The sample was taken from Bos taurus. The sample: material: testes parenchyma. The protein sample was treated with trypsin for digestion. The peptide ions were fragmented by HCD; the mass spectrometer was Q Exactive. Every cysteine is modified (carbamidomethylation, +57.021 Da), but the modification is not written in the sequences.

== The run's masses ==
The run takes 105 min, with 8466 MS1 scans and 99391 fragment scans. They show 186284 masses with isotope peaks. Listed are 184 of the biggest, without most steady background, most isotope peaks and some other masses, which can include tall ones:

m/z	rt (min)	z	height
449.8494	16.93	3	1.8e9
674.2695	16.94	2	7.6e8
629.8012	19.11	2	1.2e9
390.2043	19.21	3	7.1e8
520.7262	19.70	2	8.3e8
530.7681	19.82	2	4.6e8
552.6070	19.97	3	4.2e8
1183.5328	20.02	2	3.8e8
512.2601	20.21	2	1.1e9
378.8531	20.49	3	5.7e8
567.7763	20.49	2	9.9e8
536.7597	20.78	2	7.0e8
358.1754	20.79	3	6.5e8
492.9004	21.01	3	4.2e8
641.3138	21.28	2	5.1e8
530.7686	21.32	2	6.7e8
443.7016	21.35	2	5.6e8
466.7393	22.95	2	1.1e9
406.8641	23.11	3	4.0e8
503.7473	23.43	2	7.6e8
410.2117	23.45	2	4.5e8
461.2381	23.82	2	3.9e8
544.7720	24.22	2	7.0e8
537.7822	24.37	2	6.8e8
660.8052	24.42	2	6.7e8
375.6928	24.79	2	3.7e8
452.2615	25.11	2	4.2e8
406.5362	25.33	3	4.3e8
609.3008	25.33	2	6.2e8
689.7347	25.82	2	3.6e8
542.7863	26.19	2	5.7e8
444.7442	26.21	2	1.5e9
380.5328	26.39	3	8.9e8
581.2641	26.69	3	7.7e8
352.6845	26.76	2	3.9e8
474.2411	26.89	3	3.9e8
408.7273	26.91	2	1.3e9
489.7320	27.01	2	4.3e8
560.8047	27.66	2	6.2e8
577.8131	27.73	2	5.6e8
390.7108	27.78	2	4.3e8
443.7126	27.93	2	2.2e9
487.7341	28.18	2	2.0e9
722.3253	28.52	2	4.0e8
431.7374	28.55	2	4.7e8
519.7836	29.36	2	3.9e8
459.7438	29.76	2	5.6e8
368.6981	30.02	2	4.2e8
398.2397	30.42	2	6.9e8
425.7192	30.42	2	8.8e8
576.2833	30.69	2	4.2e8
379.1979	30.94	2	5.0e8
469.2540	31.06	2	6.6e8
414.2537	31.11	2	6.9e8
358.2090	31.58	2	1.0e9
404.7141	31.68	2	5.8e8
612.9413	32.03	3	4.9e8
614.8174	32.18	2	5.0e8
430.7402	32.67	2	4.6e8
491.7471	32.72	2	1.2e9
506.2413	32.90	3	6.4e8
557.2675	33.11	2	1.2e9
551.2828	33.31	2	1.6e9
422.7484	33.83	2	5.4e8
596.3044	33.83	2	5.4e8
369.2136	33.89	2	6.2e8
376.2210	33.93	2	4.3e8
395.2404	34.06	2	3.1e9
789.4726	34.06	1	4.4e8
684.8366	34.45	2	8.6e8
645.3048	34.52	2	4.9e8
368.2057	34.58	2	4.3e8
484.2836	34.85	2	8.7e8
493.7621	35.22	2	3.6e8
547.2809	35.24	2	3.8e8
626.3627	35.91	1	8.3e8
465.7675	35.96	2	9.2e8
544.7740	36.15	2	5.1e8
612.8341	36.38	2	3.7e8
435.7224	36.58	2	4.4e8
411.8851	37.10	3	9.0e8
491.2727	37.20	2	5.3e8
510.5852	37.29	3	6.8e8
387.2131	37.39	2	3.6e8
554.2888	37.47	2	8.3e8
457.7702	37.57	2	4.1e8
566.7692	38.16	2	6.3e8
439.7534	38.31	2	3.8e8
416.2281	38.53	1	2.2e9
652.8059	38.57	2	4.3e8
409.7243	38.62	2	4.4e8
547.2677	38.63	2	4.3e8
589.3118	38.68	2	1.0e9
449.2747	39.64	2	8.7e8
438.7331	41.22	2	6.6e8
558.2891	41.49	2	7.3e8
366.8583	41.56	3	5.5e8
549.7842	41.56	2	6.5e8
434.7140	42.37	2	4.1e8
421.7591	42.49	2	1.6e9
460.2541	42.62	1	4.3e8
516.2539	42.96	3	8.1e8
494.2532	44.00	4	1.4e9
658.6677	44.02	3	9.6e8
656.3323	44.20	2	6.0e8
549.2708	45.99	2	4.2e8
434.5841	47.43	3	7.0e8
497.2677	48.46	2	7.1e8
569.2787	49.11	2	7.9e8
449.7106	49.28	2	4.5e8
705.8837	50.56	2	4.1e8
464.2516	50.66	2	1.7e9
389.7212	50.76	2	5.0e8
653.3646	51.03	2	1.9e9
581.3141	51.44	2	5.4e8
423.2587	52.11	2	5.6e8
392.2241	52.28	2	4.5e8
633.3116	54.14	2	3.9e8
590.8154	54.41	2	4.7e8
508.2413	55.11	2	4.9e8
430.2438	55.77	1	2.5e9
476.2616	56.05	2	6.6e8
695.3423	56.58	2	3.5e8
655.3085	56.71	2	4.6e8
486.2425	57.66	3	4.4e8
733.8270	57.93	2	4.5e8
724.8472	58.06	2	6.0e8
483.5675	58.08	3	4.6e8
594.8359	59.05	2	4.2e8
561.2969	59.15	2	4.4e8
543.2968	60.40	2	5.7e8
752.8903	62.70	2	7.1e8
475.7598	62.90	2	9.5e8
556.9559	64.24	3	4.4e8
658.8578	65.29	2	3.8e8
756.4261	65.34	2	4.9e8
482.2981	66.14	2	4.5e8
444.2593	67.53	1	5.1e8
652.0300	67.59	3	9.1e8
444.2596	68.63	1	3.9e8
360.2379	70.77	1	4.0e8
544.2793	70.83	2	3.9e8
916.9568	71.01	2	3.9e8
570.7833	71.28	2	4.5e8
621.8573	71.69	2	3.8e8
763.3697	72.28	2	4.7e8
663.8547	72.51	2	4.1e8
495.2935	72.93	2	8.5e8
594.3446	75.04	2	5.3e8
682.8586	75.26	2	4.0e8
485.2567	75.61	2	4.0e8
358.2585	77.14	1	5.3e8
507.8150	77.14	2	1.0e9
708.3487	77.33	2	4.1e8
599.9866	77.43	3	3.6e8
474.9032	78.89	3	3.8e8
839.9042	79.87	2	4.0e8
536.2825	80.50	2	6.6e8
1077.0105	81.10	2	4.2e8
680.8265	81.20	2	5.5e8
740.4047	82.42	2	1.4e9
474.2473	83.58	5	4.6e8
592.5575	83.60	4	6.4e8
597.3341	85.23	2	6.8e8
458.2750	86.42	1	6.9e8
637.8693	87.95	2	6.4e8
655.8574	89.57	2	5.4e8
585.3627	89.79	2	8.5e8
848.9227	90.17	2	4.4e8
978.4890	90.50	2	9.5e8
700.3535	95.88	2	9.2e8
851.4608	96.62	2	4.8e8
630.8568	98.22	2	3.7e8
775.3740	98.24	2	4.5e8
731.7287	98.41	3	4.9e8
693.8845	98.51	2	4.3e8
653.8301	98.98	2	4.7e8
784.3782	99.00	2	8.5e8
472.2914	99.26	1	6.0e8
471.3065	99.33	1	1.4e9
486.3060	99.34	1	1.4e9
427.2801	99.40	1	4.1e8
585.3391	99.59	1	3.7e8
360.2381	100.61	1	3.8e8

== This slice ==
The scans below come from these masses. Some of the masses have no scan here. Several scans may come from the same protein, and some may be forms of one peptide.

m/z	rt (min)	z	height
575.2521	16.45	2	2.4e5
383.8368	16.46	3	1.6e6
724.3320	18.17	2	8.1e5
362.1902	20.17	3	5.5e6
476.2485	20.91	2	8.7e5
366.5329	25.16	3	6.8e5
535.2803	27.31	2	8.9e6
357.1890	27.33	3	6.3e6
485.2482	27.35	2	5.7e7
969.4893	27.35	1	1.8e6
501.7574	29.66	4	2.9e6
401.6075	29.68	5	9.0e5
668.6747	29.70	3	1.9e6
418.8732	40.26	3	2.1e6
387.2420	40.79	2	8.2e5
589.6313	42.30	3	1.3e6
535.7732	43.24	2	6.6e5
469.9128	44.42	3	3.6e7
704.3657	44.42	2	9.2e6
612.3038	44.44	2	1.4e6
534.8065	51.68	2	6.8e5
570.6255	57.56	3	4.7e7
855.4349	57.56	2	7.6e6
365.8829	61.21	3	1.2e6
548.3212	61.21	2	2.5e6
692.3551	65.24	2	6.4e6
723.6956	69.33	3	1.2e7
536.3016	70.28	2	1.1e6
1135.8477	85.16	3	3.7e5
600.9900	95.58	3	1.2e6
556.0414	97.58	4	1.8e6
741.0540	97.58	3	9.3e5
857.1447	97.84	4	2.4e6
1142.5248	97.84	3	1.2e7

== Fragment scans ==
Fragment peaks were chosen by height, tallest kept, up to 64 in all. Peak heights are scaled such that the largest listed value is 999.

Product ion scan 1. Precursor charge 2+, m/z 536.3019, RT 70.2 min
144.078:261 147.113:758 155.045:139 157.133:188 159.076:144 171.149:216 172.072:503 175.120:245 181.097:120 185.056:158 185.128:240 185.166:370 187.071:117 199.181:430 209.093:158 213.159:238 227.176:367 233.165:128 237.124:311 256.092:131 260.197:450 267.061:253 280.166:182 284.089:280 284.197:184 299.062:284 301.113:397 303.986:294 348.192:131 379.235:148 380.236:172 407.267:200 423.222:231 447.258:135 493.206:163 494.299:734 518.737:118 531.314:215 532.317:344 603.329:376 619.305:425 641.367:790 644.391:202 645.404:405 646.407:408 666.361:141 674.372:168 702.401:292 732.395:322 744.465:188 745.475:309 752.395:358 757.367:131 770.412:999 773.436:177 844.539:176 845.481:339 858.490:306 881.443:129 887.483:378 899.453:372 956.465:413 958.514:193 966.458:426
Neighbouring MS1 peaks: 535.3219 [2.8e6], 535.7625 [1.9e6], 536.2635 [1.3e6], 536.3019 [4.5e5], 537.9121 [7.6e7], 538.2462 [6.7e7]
Peptide call: LANAVELWR (strong)
Protein: Myosin IXB (MYO9B, E1BNV7)
What each peak is:
  157.133 a2
  175.120 y1
  185.128 b2
  603.329 y4
  702.401 y5
  773.436 y6
  887.483 y7
  958.514 y8
Another precursor seems to contribute: NGEEFSFLK (2+), giving y1 147.113, b2 172.072, y2 260.197, y3 407.267, y4 494.299, y5 641.367, y6 770.412, y7 899.453

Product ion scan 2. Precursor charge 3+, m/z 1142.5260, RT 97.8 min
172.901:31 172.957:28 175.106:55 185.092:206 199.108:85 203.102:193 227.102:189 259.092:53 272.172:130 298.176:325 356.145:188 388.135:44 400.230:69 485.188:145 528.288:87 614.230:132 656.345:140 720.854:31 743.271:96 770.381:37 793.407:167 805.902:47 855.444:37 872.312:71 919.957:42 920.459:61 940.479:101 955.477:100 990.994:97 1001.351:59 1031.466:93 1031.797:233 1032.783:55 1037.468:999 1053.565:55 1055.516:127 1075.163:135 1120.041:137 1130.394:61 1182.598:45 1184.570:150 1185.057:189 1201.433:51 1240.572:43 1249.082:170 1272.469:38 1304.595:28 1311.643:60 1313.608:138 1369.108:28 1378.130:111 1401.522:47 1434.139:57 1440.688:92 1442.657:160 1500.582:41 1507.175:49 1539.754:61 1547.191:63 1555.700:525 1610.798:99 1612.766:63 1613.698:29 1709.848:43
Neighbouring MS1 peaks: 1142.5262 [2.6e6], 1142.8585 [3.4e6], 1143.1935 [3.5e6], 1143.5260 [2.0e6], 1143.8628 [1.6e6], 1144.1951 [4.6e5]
Peptide call: TTIPEEEEEEEEAAEVAVEEELFHQQGAPR (very strong)
Protein: Lamin-B1 (LMNB1, A7YY47)
What each peak is:
  175.106 a2
  185.092 b2-18
  199.108 int. PE-28
  203.102 b2
  227.102 int. PE
  259.092 int. EE
  272.172 y2
  298.176 b3-18
  356.145 int. PEE
  388.135 int. EEE
  400.230 y4
  485.188 int. PEEE
  528.288 y5
  614.230 int. PEEEE
  656.345 y6
  720.854 y12^2
  743.271 int. PEEEEE
  770.381 y13^2
  793.407 y7
  805.902 y14^2
  855.444 y15^2
  919.957 y16^2
  920.459 y16^2 13C
  940.479 y8
  955.477 y17^2
  990.994 y18^2
  1037.468 y27^3
  1053.565 y9
  1055.516 y19^2
  1075.163 y28^3
  1120.041 y20^2
  1182.598 y10
  1184.570 y21^2
  1240.572 y22-17^2
  1249.082 y22^2
  1304.595 y23-18^2
  1311.643 y11
  1313.608 y23^2
  1369.108 y24-18^2
  1378.130 y24^2
  1434.139 y25-17^2
  1440.688 y12
  1442.657 y25^2
  1507.175 y26^2
  1539.754 y13
  1547.191 y27-17^2
  1555.700 y27^2
  1610.798 y14
  1709.848 y15

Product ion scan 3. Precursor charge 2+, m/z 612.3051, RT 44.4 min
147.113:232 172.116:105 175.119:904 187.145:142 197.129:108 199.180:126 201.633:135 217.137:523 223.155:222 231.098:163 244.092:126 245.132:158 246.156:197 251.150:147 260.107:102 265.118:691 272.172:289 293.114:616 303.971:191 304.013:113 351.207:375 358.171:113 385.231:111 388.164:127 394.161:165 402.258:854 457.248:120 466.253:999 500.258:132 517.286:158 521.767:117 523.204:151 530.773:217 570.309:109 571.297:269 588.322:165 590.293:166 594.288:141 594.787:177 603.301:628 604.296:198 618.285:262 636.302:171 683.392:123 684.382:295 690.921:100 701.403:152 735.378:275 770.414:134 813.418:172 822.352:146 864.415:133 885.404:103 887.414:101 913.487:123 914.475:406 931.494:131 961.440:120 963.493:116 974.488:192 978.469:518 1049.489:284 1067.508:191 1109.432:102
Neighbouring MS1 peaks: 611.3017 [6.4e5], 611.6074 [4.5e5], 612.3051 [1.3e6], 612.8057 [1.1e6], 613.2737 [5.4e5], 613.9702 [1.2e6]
Peptide call: YETELADARR (very strong)
Protein: Lamin-B1 (LMNB1, A7YY47)
What each peak is:
  175.119 y1
  231.098 int. ET
  265.118 a2
  293.114 b2
  351.207 y6^2
  385.231 y3-17
  394.161 b3
  402.258 y3
  457.248 y8-18^2
  466.253 y8^2
  500.258 y4-17
  517.286 y4
  521.767 y9-18^2
  523.204 b4
  530.773 y9^2
  570.309 y5-18
  571.297 y5-17
  588.322 y5
  603.301 precursor-18^2
  683.392 y6-18
  684.382 y6-17
  701.403 y6
  813.418 y7-17
  822.352 b7
  913.487 y8-18
  914.475 y8-17
  931.494 y8
  1049.489 b9

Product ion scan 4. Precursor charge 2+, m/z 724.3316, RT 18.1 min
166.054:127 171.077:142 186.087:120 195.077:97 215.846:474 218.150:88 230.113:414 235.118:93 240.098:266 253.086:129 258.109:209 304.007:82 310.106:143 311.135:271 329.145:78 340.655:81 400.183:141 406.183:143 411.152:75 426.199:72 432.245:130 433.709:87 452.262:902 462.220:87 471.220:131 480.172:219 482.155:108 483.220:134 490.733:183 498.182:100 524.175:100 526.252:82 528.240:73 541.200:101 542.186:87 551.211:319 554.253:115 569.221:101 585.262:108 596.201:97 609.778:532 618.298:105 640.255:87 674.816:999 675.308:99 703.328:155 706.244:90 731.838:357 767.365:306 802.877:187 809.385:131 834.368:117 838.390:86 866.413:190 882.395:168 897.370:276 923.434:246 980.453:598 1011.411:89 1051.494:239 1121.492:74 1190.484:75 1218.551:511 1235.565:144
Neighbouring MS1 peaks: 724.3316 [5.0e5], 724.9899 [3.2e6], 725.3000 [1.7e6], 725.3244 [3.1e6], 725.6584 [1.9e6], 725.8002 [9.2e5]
Peptide call: TQPSAETDGEPSTK (strong)
Protein: Myosin IXB (MYO9B, E1BNV7)
What each peak is:
  230.113 b2
  432.245 y4
  609.778 y12^2
  618.298 y6
  1121.492 y11
  1218.551 y12

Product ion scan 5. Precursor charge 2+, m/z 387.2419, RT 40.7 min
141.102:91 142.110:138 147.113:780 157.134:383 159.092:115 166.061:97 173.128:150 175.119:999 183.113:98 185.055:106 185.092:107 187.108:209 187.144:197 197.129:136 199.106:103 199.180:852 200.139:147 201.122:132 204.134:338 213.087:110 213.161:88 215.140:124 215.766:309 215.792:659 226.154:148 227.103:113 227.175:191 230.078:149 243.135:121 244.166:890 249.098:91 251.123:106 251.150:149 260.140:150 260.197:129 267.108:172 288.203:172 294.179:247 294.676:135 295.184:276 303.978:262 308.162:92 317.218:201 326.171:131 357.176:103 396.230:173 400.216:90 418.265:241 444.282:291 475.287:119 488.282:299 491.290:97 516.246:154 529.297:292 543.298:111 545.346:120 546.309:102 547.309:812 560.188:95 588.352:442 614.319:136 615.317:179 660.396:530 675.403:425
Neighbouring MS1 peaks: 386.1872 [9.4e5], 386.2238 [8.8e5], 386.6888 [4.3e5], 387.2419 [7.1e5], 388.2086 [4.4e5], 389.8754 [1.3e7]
Peptide call: LLETLGK (very strong)
Protein: Myosin IXB (MYO9B, E1BNV7)
What each peak is:
  147.113 y1
  187.108 y2-17
  199.180 a2
  201.122 y4-17^2
  204.134 y2
  227.175 b2
  317.218 y3
  418.265 y4
  529.297 y5-18
  547.309 y5
  660.396 y6

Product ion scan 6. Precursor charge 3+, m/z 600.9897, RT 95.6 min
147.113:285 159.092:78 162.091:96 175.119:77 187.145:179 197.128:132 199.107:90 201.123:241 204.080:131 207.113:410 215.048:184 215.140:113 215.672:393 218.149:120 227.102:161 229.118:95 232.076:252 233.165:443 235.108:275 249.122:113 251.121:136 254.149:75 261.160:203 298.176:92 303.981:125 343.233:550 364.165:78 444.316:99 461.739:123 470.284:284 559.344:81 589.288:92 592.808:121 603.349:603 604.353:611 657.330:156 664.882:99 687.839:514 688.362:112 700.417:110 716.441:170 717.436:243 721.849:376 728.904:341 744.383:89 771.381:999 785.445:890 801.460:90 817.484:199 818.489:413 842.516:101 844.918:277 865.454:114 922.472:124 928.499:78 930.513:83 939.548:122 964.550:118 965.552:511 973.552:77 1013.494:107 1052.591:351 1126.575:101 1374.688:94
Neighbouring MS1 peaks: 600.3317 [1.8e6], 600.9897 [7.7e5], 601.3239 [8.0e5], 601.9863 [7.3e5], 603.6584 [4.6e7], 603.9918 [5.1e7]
Peptide call: ACLERIQELEDLLAK (very strong)
Protein: Lamin-B1 (LMNB1, A7YY47)
What each peak is:
  147.113 y1
  201.123 y2-17
  204.080 a2
  218.149 y2
  232.076 b2
  444.316 y4
  559.344 y5
  728.904 y12^2
  785.445 y13^2
  865.454 y14^2
  930.513 y8
Another precursor seems to contribute: FSFTLPYPVK (2+), giving b2 235.108, y3 343.233, y5 603.349, y7 817.484, y8 964.550

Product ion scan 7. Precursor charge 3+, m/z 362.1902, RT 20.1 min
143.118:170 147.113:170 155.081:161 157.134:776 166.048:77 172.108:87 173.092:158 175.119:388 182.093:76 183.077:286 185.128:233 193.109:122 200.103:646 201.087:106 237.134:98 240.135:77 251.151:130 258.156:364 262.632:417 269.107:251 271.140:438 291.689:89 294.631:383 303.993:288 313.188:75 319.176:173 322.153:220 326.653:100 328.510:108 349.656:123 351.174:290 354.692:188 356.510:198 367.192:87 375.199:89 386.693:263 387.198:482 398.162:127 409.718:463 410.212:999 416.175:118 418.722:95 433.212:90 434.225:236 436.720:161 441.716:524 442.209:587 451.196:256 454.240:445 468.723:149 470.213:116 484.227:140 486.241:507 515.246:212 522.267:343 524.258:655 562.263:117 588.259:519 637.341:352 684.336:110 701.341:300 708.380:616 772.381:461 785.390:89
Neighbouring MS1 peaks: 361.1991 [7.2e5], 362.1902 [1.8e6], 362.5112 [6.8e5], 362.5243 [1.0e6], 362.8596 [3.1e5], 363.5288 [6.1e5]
Peptide call: LAQALHEM(ox)R (very strong)
Protein: Lamin-B1 (LMNB1, A7YY47)
What each peak is:
  157.134 a2
  175.119 y1
  185.128 b2
  258.156 y2-64
  262.632 y4-64^2
  271.140 int. AQA
  294.631 y4^2
  313.188 b3
  319.176 y5-64^2
  322.153 y2
  351.174 y5^2
  354.692 y6-64^2
  356.510 precursor-17^3
  367.192 b4-17
  386.693 y6^2
  387.198 y3-64
  441.716 y7-18^2
  442.209 y7-17^2
  451.196 y3
  454.240 y8-64^2
  486.241 y8^2
  524.258 y4-64
  588.259 y4
  637.341 y5-64
  701.341 y5
  708.380 y6-64
  772.381 y6

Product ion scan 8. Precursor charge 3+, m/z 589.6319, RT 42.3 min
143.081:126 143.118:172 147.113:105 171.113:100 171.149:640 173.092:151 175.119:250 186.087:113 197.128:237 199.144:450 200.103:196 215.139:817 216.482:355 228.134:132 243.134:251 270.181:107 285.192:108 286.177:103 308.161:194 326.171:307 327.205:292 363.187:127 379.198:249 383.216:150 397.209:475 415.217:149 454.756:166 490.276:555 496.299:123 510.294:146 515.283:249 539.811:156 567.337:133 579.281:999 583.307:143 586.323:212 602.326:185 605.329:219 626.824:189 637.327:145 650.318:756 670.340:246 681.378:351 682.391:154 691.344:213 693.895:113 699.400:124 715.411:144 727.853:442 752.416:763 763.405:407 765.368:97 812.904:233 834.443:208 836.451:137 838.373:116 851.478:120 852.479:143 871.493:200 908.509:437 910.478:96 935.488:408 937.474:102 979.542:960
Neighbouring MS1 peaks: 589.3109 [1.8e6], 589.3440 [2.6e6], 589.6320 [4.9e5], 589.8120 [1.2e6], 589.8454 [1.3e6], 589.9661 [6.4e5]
Peptide call: AAGLDSSGAQGHLGELQR (strong)
Protein: Myosin IXB (MYO9B, E1BNV7)
What each peak is:
  143.081 b2
  175.119 y1
  200.103 b3
  583.307 y11^2
  602.326 y5
  626.824 y12^2
  670.340 y13^2
  715.411 y6
  727.853 y14^2
  812.904 y16^2
Another precursor seems to contribute: VVAGVANALAHR (2+), giving b2 199.144, b3 270.181, b4 327.205, y3 383.216, y4 496.299, y5 567.337, y6 681.378, b8 682.391, y7 752.416, y9 908.509, y10 979.542

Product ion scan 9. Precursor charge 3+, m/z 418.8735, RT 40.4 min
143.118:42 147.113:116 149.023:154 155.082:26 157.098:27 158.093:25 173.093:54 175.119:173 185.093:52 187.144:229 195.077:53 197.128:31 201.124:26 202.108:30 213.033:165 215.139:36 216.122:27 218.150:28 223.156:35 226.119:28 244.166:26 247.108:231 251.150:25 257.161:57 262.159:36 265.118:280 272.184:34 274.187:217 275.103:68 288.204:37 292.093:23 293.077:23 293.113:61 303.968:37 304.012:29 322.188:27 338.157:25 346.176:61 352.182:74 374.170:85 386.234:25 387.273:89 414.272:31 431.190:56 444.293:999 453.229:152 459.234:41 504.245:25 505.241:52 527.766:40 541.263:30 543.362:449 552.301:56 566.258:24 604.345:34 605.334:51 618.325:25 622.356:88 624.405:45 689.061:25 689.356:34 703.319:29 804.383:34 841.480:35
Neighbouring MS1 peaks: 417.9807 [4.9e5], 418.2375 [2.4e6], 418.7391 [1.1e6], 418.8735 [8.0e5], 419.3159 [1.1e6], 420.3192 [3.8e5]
Peptide call: AEHLDHVMFR (strong)
Protein: Phosphoacetylglucosamine mutase (PGM3, A0A3Q1LUV2)
What each peak is:
  158.093 y1-17
  173.093 a2
  175.119 y1
  226.119 b4^2
  322.188 y2
  352.182 y8^3
  453.229 y3
  459.234 y7^2
  527.766 y8^2
  552.301 y4
  566.258 b5
  689.356 y5
  703.319 b6
  804.383 y6

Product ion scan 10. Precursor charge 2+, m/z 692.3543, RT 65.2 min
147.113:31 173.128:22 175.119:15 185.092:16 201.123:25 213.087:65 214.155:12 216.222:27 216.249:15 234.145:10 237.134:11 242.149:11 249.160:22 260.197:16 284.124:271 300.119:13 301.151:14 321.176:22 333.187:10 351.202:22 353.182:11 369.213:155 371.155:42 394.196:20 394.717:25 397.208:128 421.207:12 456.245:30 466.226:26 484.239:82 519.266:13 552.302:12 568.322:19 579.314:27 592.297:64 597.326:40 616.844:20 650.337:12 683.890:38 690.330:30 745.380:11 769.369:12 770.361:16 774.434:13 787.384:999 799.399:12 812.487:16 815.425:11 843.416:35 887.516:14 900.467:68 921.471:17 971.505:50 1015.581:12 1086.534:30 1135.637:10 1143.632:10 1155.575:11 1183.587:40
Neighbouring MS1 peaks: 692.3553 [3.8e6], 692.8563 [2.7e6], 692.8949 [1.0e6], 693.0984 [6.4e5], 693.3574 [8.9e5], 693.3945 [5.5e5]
Peptide call: LSPDAIPGNWASR (very strong)
Protein: Fatty acid synthase (FASN, A0ABI0NT64)
What each peak is:
  173.128 a2
  175.119 y1
  185.092 int. SP
  201.123 b2
  213.087 int. PD
  284.124 int. PDA
  300.119 int. SPD
  333.187 y3
  371.155 int. SPDA
  394.196 y7^2
  397.208 int. PDAI
  456.245 a5
  466.226 b5-18
  484.239 b5
  519.266 y4
  579.314 b6-18
  592.297 y11^2
  597.326 b6
  690.330 y6
  769.369 y7-18
  770.361 y7-17
  787.384 y7
  900.467 y8
  971.505 y9
  1086.534 y10
  1183.587 y11

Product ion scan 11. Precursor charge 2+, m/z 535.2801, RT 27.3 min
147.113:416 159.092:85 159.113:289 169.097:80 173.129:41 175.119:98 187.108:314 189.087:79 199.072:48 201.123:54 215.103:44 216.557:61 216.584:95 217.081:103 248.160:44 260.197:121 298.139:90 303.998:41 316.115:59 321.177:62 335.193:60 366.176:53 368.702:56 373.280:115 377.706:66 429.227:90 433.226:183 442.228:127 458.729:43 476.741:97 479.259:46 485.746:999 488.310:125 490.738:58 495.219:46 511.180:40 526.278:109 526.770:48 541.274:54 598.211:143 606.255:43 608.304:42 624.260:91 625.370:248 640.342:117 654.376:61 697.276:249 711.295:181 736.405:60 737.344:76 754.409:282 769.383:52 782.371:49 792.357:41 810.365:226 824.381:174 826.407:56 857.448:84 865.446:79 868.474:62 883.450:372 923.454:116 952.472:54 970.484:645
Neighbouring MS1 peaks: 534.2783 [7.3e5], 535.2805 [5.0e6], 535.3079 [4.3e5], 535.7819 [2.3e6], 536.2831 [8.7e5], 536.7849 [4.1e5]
Peptide call: VSEEHDILK (very strong)
Protein: Hematopoietic lineage cell-specific protein (HCLS1, A0AAA9T1U4)
What each peak is:
  147.113 y1
  159.113 a2
  169.097 b2-18
  187.108 b2
  189.087 int. SE-28
  199.072 int. SE-18
  217.081 int. SE
  260.197 y2
  298.139 b3-18
  366.176 int. HDI
  368.702 y6-18^2
  373.280 y3
  377.706 y6^2
  433.226 y7-18^2
  442.228 y7^2
  476.741 y8-18^2
  479.259 int. HDIL
  485.746 y8^2
  488.310 y4
  495.219 int. EHDI
  511.180 int. EEHD
  526.278 precursor-18^2
  526.770 precursor-17^2
  625.370 y5
  697.276 b6
  736.405 y6-18
  754.409 y6
  782.371 a7
  792.357 b7-18
  810.365 b7
  865.446 y7-18
  883.450 y7
  923.454 b8
  952.472 y8-18
  970.484 y8

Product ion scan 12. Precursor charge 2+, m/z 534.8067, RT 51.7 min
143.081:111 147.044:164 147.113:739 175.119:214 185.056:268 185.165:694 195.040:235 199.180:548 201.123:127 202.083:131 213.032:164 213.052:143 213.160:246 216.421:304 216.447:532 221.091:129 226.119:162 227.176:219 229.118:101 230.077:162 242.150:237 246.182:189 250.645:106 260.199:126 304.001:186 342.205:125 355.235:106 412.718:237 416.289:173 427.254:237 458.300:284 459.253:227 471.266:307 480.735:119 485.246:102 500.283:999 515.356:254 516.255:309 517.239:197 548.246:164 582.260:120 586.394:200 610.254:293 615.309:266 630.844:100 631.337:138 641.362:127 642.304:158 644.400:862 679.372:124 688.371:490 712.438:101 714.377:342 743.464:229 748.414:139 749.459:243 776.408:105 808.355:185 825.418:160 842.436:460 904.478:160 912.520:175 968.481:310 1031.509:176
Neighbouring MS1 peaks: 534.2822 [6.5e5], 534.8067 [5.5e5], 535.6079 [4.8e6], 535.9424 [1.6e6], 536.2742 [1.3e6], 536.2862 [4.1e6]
Peptide call: LLQVDPVER (very strong)
Protein: Phosphorylase b kinase gamma catalytic chain, liver/testis isoform (PHKG2, Q2KJ16)
What each peak is:
  175.119 y1
  199.180 a2
  227.176 b2
  250.645 y4^2
  355.235 b3
  412.718 y7-18^2
  500.283 y4
  615.309 y5
  714.377 y6
  825.418 y7-17
  842.436 y7
Another precursor seems to contribute: DNPQTHYYAVAVVK (3+), giving y1 147.113, b2 230.077, y2 246.182, y4 416.289, y5 515.356, y6 586.394, y7 749.459, y8 912.520

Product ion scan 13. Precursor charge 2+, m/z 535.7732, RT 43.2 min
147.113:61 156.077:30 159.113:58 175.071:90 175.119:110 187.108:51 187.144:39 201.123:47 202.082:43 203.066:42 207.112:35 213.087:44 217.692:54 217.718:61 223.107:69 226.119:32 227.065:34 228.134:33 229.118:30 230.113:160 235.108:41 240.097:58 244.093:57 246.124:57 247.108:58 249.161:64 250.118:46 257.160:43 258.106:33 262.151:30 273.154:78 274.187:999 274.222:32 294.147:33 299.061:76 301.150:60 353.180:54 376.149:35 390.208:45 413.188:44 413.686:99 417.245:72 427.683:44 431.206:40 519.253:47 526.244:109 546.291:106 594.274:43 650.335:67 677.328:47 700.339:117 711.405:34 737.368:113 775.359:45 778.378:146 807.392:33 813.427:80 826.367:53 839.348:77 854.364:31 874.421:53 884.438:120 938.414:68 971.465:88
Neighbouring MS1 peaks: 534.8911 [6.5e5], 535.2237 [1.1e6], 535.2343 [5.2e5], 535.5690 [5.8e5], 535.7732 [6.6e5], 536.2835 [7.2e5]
Peptide call: VSFSTSDISK (strong)
Protein: Myosin IXB (MYO9B, E1BNV7)
What each peak is:
  147.113 y1
  159.113 a2
  187.108 b2
  650.335 y6
  737.368 y7
  884.438 y8
  971.465 y9

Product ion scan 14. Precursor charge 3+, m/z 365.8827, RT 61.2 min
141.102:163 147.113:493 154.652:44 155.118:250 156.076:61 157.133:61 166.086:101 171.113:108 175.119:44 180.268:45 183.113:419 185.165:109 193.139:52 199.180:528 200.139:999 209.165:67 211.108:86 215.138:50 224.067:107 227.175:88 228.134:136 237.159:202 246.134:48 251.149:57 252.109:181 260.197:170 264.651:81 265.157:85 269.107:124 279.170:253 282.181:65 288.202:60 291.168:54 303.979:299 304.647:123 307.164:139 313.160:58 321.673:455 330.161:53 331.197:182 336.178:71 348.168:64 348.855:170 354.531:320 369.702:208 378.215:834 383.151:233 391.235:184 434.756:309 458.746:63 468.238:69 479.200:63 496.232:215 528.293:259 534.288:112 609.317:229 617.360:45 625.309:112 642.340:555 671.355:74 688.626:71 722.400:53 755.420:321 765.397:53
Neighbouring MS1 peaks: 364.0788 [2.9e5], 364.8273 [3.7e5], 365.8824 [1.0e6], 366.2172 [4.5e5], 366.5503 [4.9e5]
Peptide call: NLLLNHMIK (very strong)
Protein: Transforming growth factor-beta-induced protein ig-h3 (TGFBI, P55906)
What each peak is:
  147.113 y1
  199.180 int. LL-28
  200.139 a2
  211.108 b2-17
  227.175 int. LL
  228.134 b2
  252.109 int. NH
  260.197 y2
  264.651 y4^2
  269.107 int. HM
  313.160 y5-17^2
  321.673 y5^2
  369.702 y6-17^2
  378.215 y6^2
  383.151 int. NHM
  391.235 y3
  434.756 y7^2
  496.232 int. LNHM
  528.293 y4
  625.309 y5-17
  642.340 y5
  755.420 y6

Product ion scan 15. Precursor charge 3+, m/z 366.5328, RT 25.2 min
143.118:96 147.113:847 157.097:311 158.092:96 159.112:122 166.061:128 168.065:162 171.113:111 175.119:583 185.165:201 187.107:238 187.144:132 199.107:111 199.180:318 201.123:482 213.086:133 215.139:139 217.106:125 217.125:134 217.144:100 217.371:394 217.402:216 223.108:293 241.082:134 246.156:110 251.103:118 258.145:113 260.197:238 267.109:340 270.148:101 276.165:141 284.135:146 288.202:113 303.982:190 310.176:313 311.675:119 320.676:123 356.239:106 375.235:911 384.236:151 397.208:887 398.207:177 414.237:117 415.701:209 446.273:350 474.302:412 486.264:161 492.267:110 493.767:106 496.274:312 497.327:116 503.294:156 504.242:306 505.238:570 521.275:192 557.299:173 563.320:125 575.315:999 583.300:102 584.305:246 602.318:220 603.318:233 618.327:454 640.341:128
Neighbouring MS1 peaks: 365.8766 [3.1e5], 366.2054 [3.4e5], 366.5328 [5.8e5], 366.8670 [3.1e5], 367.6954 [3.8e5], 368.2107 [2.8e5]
Peptide call: KIGDTSVSYK (very strong)
Protein: Lamin-B1 (LMNB1, A7YY47)
What each peak is:
  147.113 y1
  199.107 y3^2
  258.145 b5^2
  310.176 y2
  397.208 y3
  414.237 b4
  496.274 y4
  584.305 b6-18
  602.318 b6

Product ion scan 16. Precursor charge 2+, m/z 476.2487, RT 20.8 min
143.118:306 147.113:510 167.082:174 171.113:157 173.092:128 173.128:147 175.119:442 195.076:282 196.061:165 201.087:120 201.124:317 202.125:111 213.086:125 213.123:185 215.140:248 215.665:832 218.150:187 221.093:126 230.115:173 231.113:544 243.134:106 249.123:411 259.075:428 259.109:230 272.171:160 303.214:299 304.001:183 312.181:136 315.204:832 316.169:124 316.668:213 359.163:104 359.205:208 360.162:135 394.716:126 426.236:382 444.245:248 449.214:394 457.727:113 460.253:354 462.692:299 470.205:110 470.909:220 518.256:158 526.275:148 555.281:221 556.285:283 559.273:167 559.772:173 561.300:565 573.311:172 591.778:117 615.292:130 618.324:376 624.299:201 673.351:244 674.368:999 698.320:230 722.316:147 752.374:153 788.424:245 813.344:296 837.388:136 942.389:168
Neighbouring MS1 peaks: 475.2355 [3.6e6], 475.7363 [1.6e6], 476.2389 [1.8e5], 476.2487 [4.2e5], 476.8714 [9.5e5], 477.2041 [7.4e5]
Peptide call: YGIEADKR (strong)
Protein: Hematopoietic lineage cell-specific protein (HCLS1, A0AAA9T1U4)
What each peak is:
  175.119 y1
  221.093 b2
  303.214 y2
  316.169 b3-18
  394.716 y7^2
  618.324 y5
  788.424 y7
Another precursor seems to contribute: NDGSLEDGDDVHR (3+), giving y2 312.181, y4 526.275, y6 698.320, y7 813.344, y8 942.389

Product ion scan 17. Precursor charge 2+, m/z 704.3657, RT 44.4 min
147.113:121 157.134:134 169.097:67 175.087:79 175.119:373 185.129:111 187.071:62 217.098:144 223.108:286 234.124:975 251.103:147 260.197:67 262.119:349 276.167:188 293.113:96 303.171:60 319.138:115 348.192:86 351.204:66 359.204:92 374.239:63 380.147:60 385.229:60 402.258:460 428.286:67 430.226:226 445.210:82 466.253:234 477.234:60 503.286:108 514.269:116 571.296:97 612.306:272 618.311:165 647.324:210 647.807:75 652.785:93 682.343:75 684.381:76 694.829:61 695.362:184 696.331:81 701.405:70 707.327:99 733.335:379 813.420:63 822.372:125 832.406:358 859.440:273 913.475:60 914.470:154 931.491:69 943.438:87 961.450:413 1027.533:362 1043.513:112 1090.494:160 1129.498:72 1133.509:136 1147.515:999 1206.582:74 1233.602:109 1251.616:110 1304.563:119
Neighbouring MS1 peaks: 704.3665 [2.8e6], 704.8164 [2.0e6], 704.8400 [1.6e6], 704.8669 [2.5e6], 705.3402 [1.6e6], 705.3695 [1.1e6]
Compared with scan 3, this peptide measures about 184.12 Da heavier. The two peak together, so the shorter may have broken off the longer in the ion source. Recurring here: that scan's y1, y3, y6, y6^2, y8 and y8^2. Shifted by that mass: that scan's b2 to 477.234 (b4 here), b4 to 707.327 (b6 here), b9 to 1233.602 (b11 here).
Peptide call: ALYETELADARR (very strong)
Protein: Lamin-B1 (LMNB1, A7YY47)
What each peak is:
  157.134 a2
  175.119 y1
  185.129 b2
  348.192 b3
  351.204 y6^2
  385.229 y3-17
  402.258 y3
  466.253 y8^2
  477.234 b4
  571.296 y5-17
  612.306 y10^2
  684.381 y6-17
  695.362 precursor-18^2
  701.405 y6
  707.327 b6
  813.420 y7-17
  913.475 y8-18
  914.470 y8-17
  931.491 y8
  1043.513 y9-17
  1206.582 y10-17
  1233.602 b11
Another precursor seems to contribute: NFGEEVDDENLK (2+), giving y1 147.113, y2 260.197, b2 262.119, b3 319.138, y3 374.239, y4 503.286, y5 618.311, y6 733.335, y7 832.406, y8 961.450, y9 1090.494, y10 1147.515

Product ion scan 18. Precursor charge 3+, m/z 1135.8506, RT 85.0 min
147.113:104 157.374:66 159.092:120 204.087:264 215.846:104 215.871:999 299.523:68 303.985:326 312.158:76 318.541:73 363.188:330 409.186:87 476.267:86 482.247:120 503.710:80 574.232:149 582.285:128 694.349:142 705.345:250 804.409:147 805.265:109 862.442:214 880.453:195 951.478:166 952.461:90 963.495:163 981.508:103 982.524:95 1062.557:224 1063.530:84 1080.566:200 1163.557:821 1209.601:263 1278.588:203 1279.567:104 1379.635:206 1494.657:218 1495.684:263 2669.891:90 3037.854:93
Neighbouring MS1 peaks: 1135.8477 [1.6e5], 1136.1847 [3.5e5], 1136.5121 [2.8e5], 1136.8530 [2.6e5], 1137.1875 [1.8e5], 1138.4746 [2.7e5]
Peptide call: SVVGHDVSVTVETQGDDWDTDPDFVNDISEK (very strong)
Protein: Hematopoietic lineage cell-specific protein (HCLS1, A0AAA9T1U4)
What each peak is:
  147.113 y1
  159.092 immonium W
  363.188 y3
  409.186 int. VGHD
  476.267 y4
  482.247 b10-18^2
  582.285 y10^2
  694.349 b7
  705.345 y6
  804.409 y7
  862.442 b9-18
  880.453 b9
  951.478 y8
  963.495 b10-18
  981.508 b10
  1062.557 b11-18
  1080.566 b11
  1163.557 y10
  1209.601 b12
  1278.588 y11
  1379.635 y12
  1494.657 y13

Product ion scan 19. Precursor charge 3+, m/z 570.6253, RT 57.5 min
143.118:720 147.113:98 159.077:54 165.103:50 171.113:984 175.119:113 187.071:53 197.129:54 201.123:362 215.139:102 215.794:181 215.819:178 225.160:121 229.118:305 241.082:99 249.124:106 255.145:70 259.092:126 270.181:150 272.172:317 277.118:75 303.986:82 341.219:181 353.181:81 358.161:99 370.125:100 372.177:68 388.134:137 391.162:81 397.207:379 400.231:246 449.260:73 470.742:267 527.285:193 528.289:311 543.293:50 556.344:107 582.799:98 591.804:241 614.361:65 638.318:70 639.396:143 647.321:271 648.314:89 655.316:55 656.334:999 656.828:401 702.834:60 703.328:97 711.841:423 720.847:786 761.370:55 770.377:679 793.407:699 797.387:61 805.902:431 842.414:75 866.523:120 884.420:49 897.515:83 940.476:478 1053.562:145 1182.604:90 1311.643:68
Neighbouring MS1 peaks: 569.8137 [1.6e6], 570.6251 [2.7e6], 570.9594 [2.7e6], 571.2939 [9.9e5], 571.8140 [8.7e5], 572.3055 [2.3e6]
Against scan 2, this peptide measures about 1715.70 Da lighter. Shared peaks include scan 2's y7, y8, y9, y10, y11, y12^2, y13^2 and y14^2.
Peptide call: VAVEEELFHQQGAPR (very strong)
Protein: Lamin-B1 (LMNB1, A7YY47)
What each peak is:
  143.118 a2
  171.113 b2
  175.119 y1
  201.123 int. VE-28
  229.118 int. VE
  241.082 int. EE-18
  255.145 y2-17
  259.092 int. EE
  270.181 b3
  272.172 y2
  358.161 int. VEE
  370.125 int. EEE-18
  372.177 int. EEL
  388.134 int. EEE
  397.207 y7^2
  400.231 y4
  470.742 y8^2
  527.285 y9^2
  528.289 y5
  656.334 y11^2
  711.841 y12-18^2
  720.847 y12^2
  761.370 y13-18^2
  770.377 y13^2
  793.407 y7
  797.387 y14-17^2
  805.902 y14^2
  940.476 y8
  1053.562 y9
  1182.604 y10
  1311.643 y11

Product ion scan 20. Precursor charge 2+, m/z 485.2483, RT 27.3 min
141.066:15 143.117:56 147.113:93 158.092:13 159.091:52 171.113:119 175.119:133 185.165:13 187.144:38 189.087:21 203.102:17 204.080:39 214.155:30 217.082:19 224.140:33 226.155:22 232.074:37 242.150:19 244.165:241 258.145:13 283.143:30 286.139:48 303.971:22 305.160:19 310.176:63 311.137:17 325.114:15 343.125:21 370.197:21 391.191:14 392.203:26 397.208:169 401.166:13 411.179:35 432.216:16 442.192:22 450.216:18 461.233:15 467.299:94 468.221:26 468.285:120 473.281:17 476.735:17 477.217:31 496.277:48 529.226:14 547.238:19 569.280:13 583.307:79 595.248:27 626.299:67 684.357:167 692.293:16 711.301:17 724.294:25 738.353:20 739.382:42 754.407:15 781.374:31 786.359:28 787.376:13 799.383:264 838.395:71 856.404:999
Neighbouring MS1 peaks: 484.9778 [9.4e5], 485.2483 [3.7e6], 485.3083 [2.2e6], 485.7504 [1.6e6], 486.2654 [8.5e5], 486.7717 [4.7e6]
Compared with scan 15, the neutral mass is about 128.09 Da lighter. The peaks in common include that scan's y1, y2, y3 and y4. Moved by the same mass: that scan's b4 to 286.139 (b3 here).
Peptide call: IGDTSVSYK (very strong)
Protein: Lamin-B1 (LMNB1, A7YY47)
What each peak is:
  143.117 a2
  147.113 y1
  171.113 b2
  189.087 int. TS
  217.082 int. DT
  258.145 a3
  286.139 b3
  310.176 y2
  391.191 y7-18^2
  397.208 y3
  476.735 precursor-17^2
  496.277 y4
  583.307 y5
  684.357 y6
  781.374 y7-18
  799.383 y7
  838.395 y8-18
  856.404 y8

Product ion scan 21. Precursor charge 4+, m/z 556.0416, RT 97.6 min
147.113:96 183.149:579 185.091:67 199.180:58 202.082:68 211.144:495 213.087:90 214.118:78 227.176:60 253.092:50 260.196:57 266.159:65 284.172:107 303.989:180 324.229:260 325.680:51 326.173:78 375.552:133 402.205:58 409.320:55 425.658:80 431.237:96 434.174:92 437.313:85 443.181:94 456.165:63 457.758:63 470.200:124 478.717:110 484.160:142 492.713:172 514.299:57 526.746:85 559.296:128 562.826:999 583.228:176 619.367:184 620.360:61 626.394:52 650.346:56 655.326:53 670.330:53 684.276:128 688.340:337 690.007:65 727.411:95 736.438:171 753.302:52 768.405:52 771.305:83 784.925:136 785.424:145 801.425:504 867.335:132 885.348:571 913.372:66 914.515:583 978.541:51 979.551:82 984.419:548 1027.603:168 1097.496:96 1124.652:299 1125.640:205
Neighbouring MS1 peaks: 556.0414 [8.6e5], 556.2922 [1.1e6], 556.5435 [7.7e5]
Peptide call: ACDHVTSNVLPLLLEQFHK (very strong)
Protein: MMS19 nucleotide excision repair protein homolog (MMS19, E1BP36)
What each peak is:
  147.113 y1
  183.149 int. LP-28
  199.180 int. LL-28
  202.082 int. SN
  211.144 int. LP
  214.118 int. NV
  227.176 int. LL
  253.092 int. DH
  266.159 y2-18
  284.172 y2
  324.229 int. LPL
  375.552 y9^3
  431.237 y3
  434.174 b8-18^2
  437.313 int. LPLL
  443.181 b8^2
  456.165 a4
  457.758 y7^2
  484.160 b4
  492.713 b9^2
  514.299 y8^2
  559.296 y4
  562.826 y9^2
  583.228 b5
  619.367 y10^2
  670.330 y5-18
  684.276 b6
  688.340 y5
  753.302 b7-18
  771.305 b7
  801.425 y6
  867.335 b8-18
  885.348 b8
  914.515 y7
  984.419 b9
  1027.603 y8
  1097.496 b10
  1124.652 y9

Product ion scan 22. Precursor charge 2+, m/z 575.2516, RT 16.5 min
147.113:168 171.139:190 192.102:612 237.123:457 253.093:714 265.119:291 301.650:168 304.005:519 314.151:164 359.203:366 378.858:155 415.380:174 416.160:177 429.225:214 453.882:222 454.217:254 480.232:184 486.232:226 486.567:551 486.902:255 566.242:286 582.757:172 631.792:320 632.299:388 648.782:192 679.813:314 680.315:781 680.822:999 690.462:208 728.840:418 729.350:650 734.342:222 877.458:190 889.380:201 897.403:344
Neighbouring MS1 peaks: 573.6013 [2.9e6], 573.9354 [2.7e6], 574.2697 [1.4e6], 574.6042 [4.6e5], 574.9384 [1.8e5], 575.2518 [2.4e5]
Peptide call: DHYDATYHK (strong)
Protein: Integrin alpha-6 (ITGA6, A0AAA9SAT9)
What each peak is:
  147.113 y1
  253.093 b2
  301.650 y5-17^2
  416.160 b3
  429.225 y3-18
  566.242 precursor-18^2
  734.342 y6
  897.403 y7

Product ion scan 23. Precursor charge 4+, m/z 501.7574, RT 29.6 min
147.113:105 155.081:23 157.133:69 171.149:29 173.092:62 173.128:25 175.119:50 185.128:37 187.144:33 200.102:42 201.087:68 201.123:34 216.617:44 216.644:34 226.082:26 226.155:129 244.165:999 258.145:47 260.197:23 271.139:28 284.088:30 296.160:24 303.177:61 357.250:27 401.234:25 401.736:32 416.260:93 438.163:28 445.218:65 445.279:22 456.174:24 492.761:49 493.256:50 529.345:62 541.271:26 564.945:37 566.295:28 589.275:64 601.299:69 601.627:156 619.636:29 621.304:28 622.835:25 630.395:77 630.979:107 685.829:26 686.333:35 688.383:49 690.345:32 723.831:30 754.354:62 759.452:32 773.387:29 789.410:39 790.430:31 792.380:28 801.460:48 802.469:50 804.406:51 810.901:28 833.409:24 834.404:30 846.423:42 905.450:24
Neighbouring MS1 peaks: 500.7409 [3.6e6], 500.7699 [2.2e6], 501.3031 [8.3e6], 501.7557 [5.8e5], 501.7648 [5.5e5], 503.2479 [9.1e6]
Against scan 7, this peptide measures about 919.45 Da heavier. Recurring here: scan 7's b2. Shifted by that mass, divided by the ion's charge: that scan's y4^2 to 754.354 (y12^2 here), y5^2 to 810.901 (y13^2 here), y6^2 to 846.423 (y14^2 here).
Peptide call: LAQALHEMREQHDAQVK (strong)
Protein: Lamin-B1 (LMNB1, A7YY47)
What each peak is:
  147.113 y1
  157.133 a2
  185.128 b2
  296.160 b3-17
  445.279 y4
  621.304 y10^2
  630.979 y16^3
  685.829 y11^2
  686.333 y11^2 13C
  754.354 y12^2
  810.901 y13^2
  846.423 y14^2

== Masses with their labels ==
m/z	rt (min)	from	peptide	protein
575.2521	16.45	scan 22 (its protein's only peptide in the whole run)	DHYDATYHK	ITGA6 (rests on one peptide)
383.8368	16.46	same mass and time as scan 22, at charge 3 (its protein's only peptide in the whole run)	DHYDATYHK	ITGA6 (rests on one peptide)
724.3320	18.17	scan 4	TQPSAETDGEPSTK	MYO9B
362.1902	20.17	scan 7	LAQALHEM(ox)R	LMNB1
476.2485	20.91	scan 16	YGIEADKR	HCLS1
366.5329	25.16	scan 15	KIGDTSVSYK	LMNB1
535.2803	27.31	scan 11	VSEEHDILK	HCLS1
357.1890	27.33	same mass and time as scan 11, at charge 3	VSEEHDILK	HCLS1
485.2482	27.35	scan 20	IGDTSVSYK	LMNB1
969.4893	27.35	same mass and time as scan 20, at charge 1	IGDTSVSYK	LMNB1
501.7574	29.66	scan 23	LAQALHEMREQHDAQVK	LMNB1
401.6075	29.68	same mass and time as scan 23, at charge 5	LAQALHEMREQHDAQVK	LMNB1
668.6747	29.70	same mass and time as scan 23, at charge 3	LAQALHEMREQHDAQVK	LMNB1
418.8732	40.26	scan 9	AEHLDHVMFR	PGM3
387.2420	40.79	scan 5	LLETLGK	MYO9B
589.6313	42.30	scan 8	AAGLDSSGAQGHLGELQR	MYO9B
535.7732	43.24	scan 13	VSFSTSDISK	MYO9B
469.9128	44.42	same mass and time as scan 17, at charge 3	ALYETELADARR	LMNB1
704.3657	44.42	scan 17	ALYETELADARR	LMNB1
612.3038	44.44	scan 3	YETELADARR	LMNB1
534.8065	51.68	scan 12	LLQVDPVER	PHKG2
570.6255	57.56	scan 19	VAVEEELFHQQGAPR	LMNB1
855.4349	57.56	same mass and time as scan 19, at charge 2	VAVEEELFHQQGAPR	LMNB1
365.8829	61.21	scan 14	NLLLNHMIK	TGFBI
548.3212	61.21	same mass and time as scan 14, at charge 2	NLLLNHMIK	TGFBI
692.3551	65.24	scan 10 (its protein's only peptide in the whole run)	LSPDAIPGNWASR	FASN (rests on one peptide)
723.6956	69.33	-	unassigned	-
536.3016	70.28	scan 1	LANAVELWR	MYO9B
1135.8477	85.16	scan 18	SVVGHDVSVTVETQGDDWDTDPDFVNDISEK	HCLS1
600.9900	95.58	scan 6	ACLERIQELEDLLAK	LMNB1
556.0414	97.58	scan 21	ACDHVTSNVLPLLLEQFHK	MMS19
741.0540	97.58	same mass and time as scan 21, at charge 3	ACDHVTSNVLPLLLEQFHK	MMS19
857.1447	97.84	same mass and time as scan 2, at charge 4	TTIPEEEEEEEEAAEVAVEEELFHQQGAPR	LMNB1
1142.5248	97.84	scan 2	TTIPEEEEEEEEAAEVAVEEELFHQQGAPR	LMNB1

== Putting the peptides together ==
- Scans 1, 4, 5, 8 and 13: 5 peptides of Myosin IXB (MYO9B, E1BNV7). These scans cover residues 717-734, 843-849, 1308-1316, 1354-1363 and 1373-1386 of its 2160 residues.
- Scans 2, 3, 6, 7, 15, 17, 19, 20 and 23: 9 peptides of Lamin-B1 (LMNB1, A7YY47). These scans cover residues 80-91, 242-258, 316-330, 474-483 and 548-577 of its 586 residues.
- Scans 11, 16 and 18: 3 peptides of Hematopoietic lineage cell-specific protein (HCLS1, A0AAA9T1U4). These scans cover residues 40-70, 97-105 and 197-204 of its 521 residues.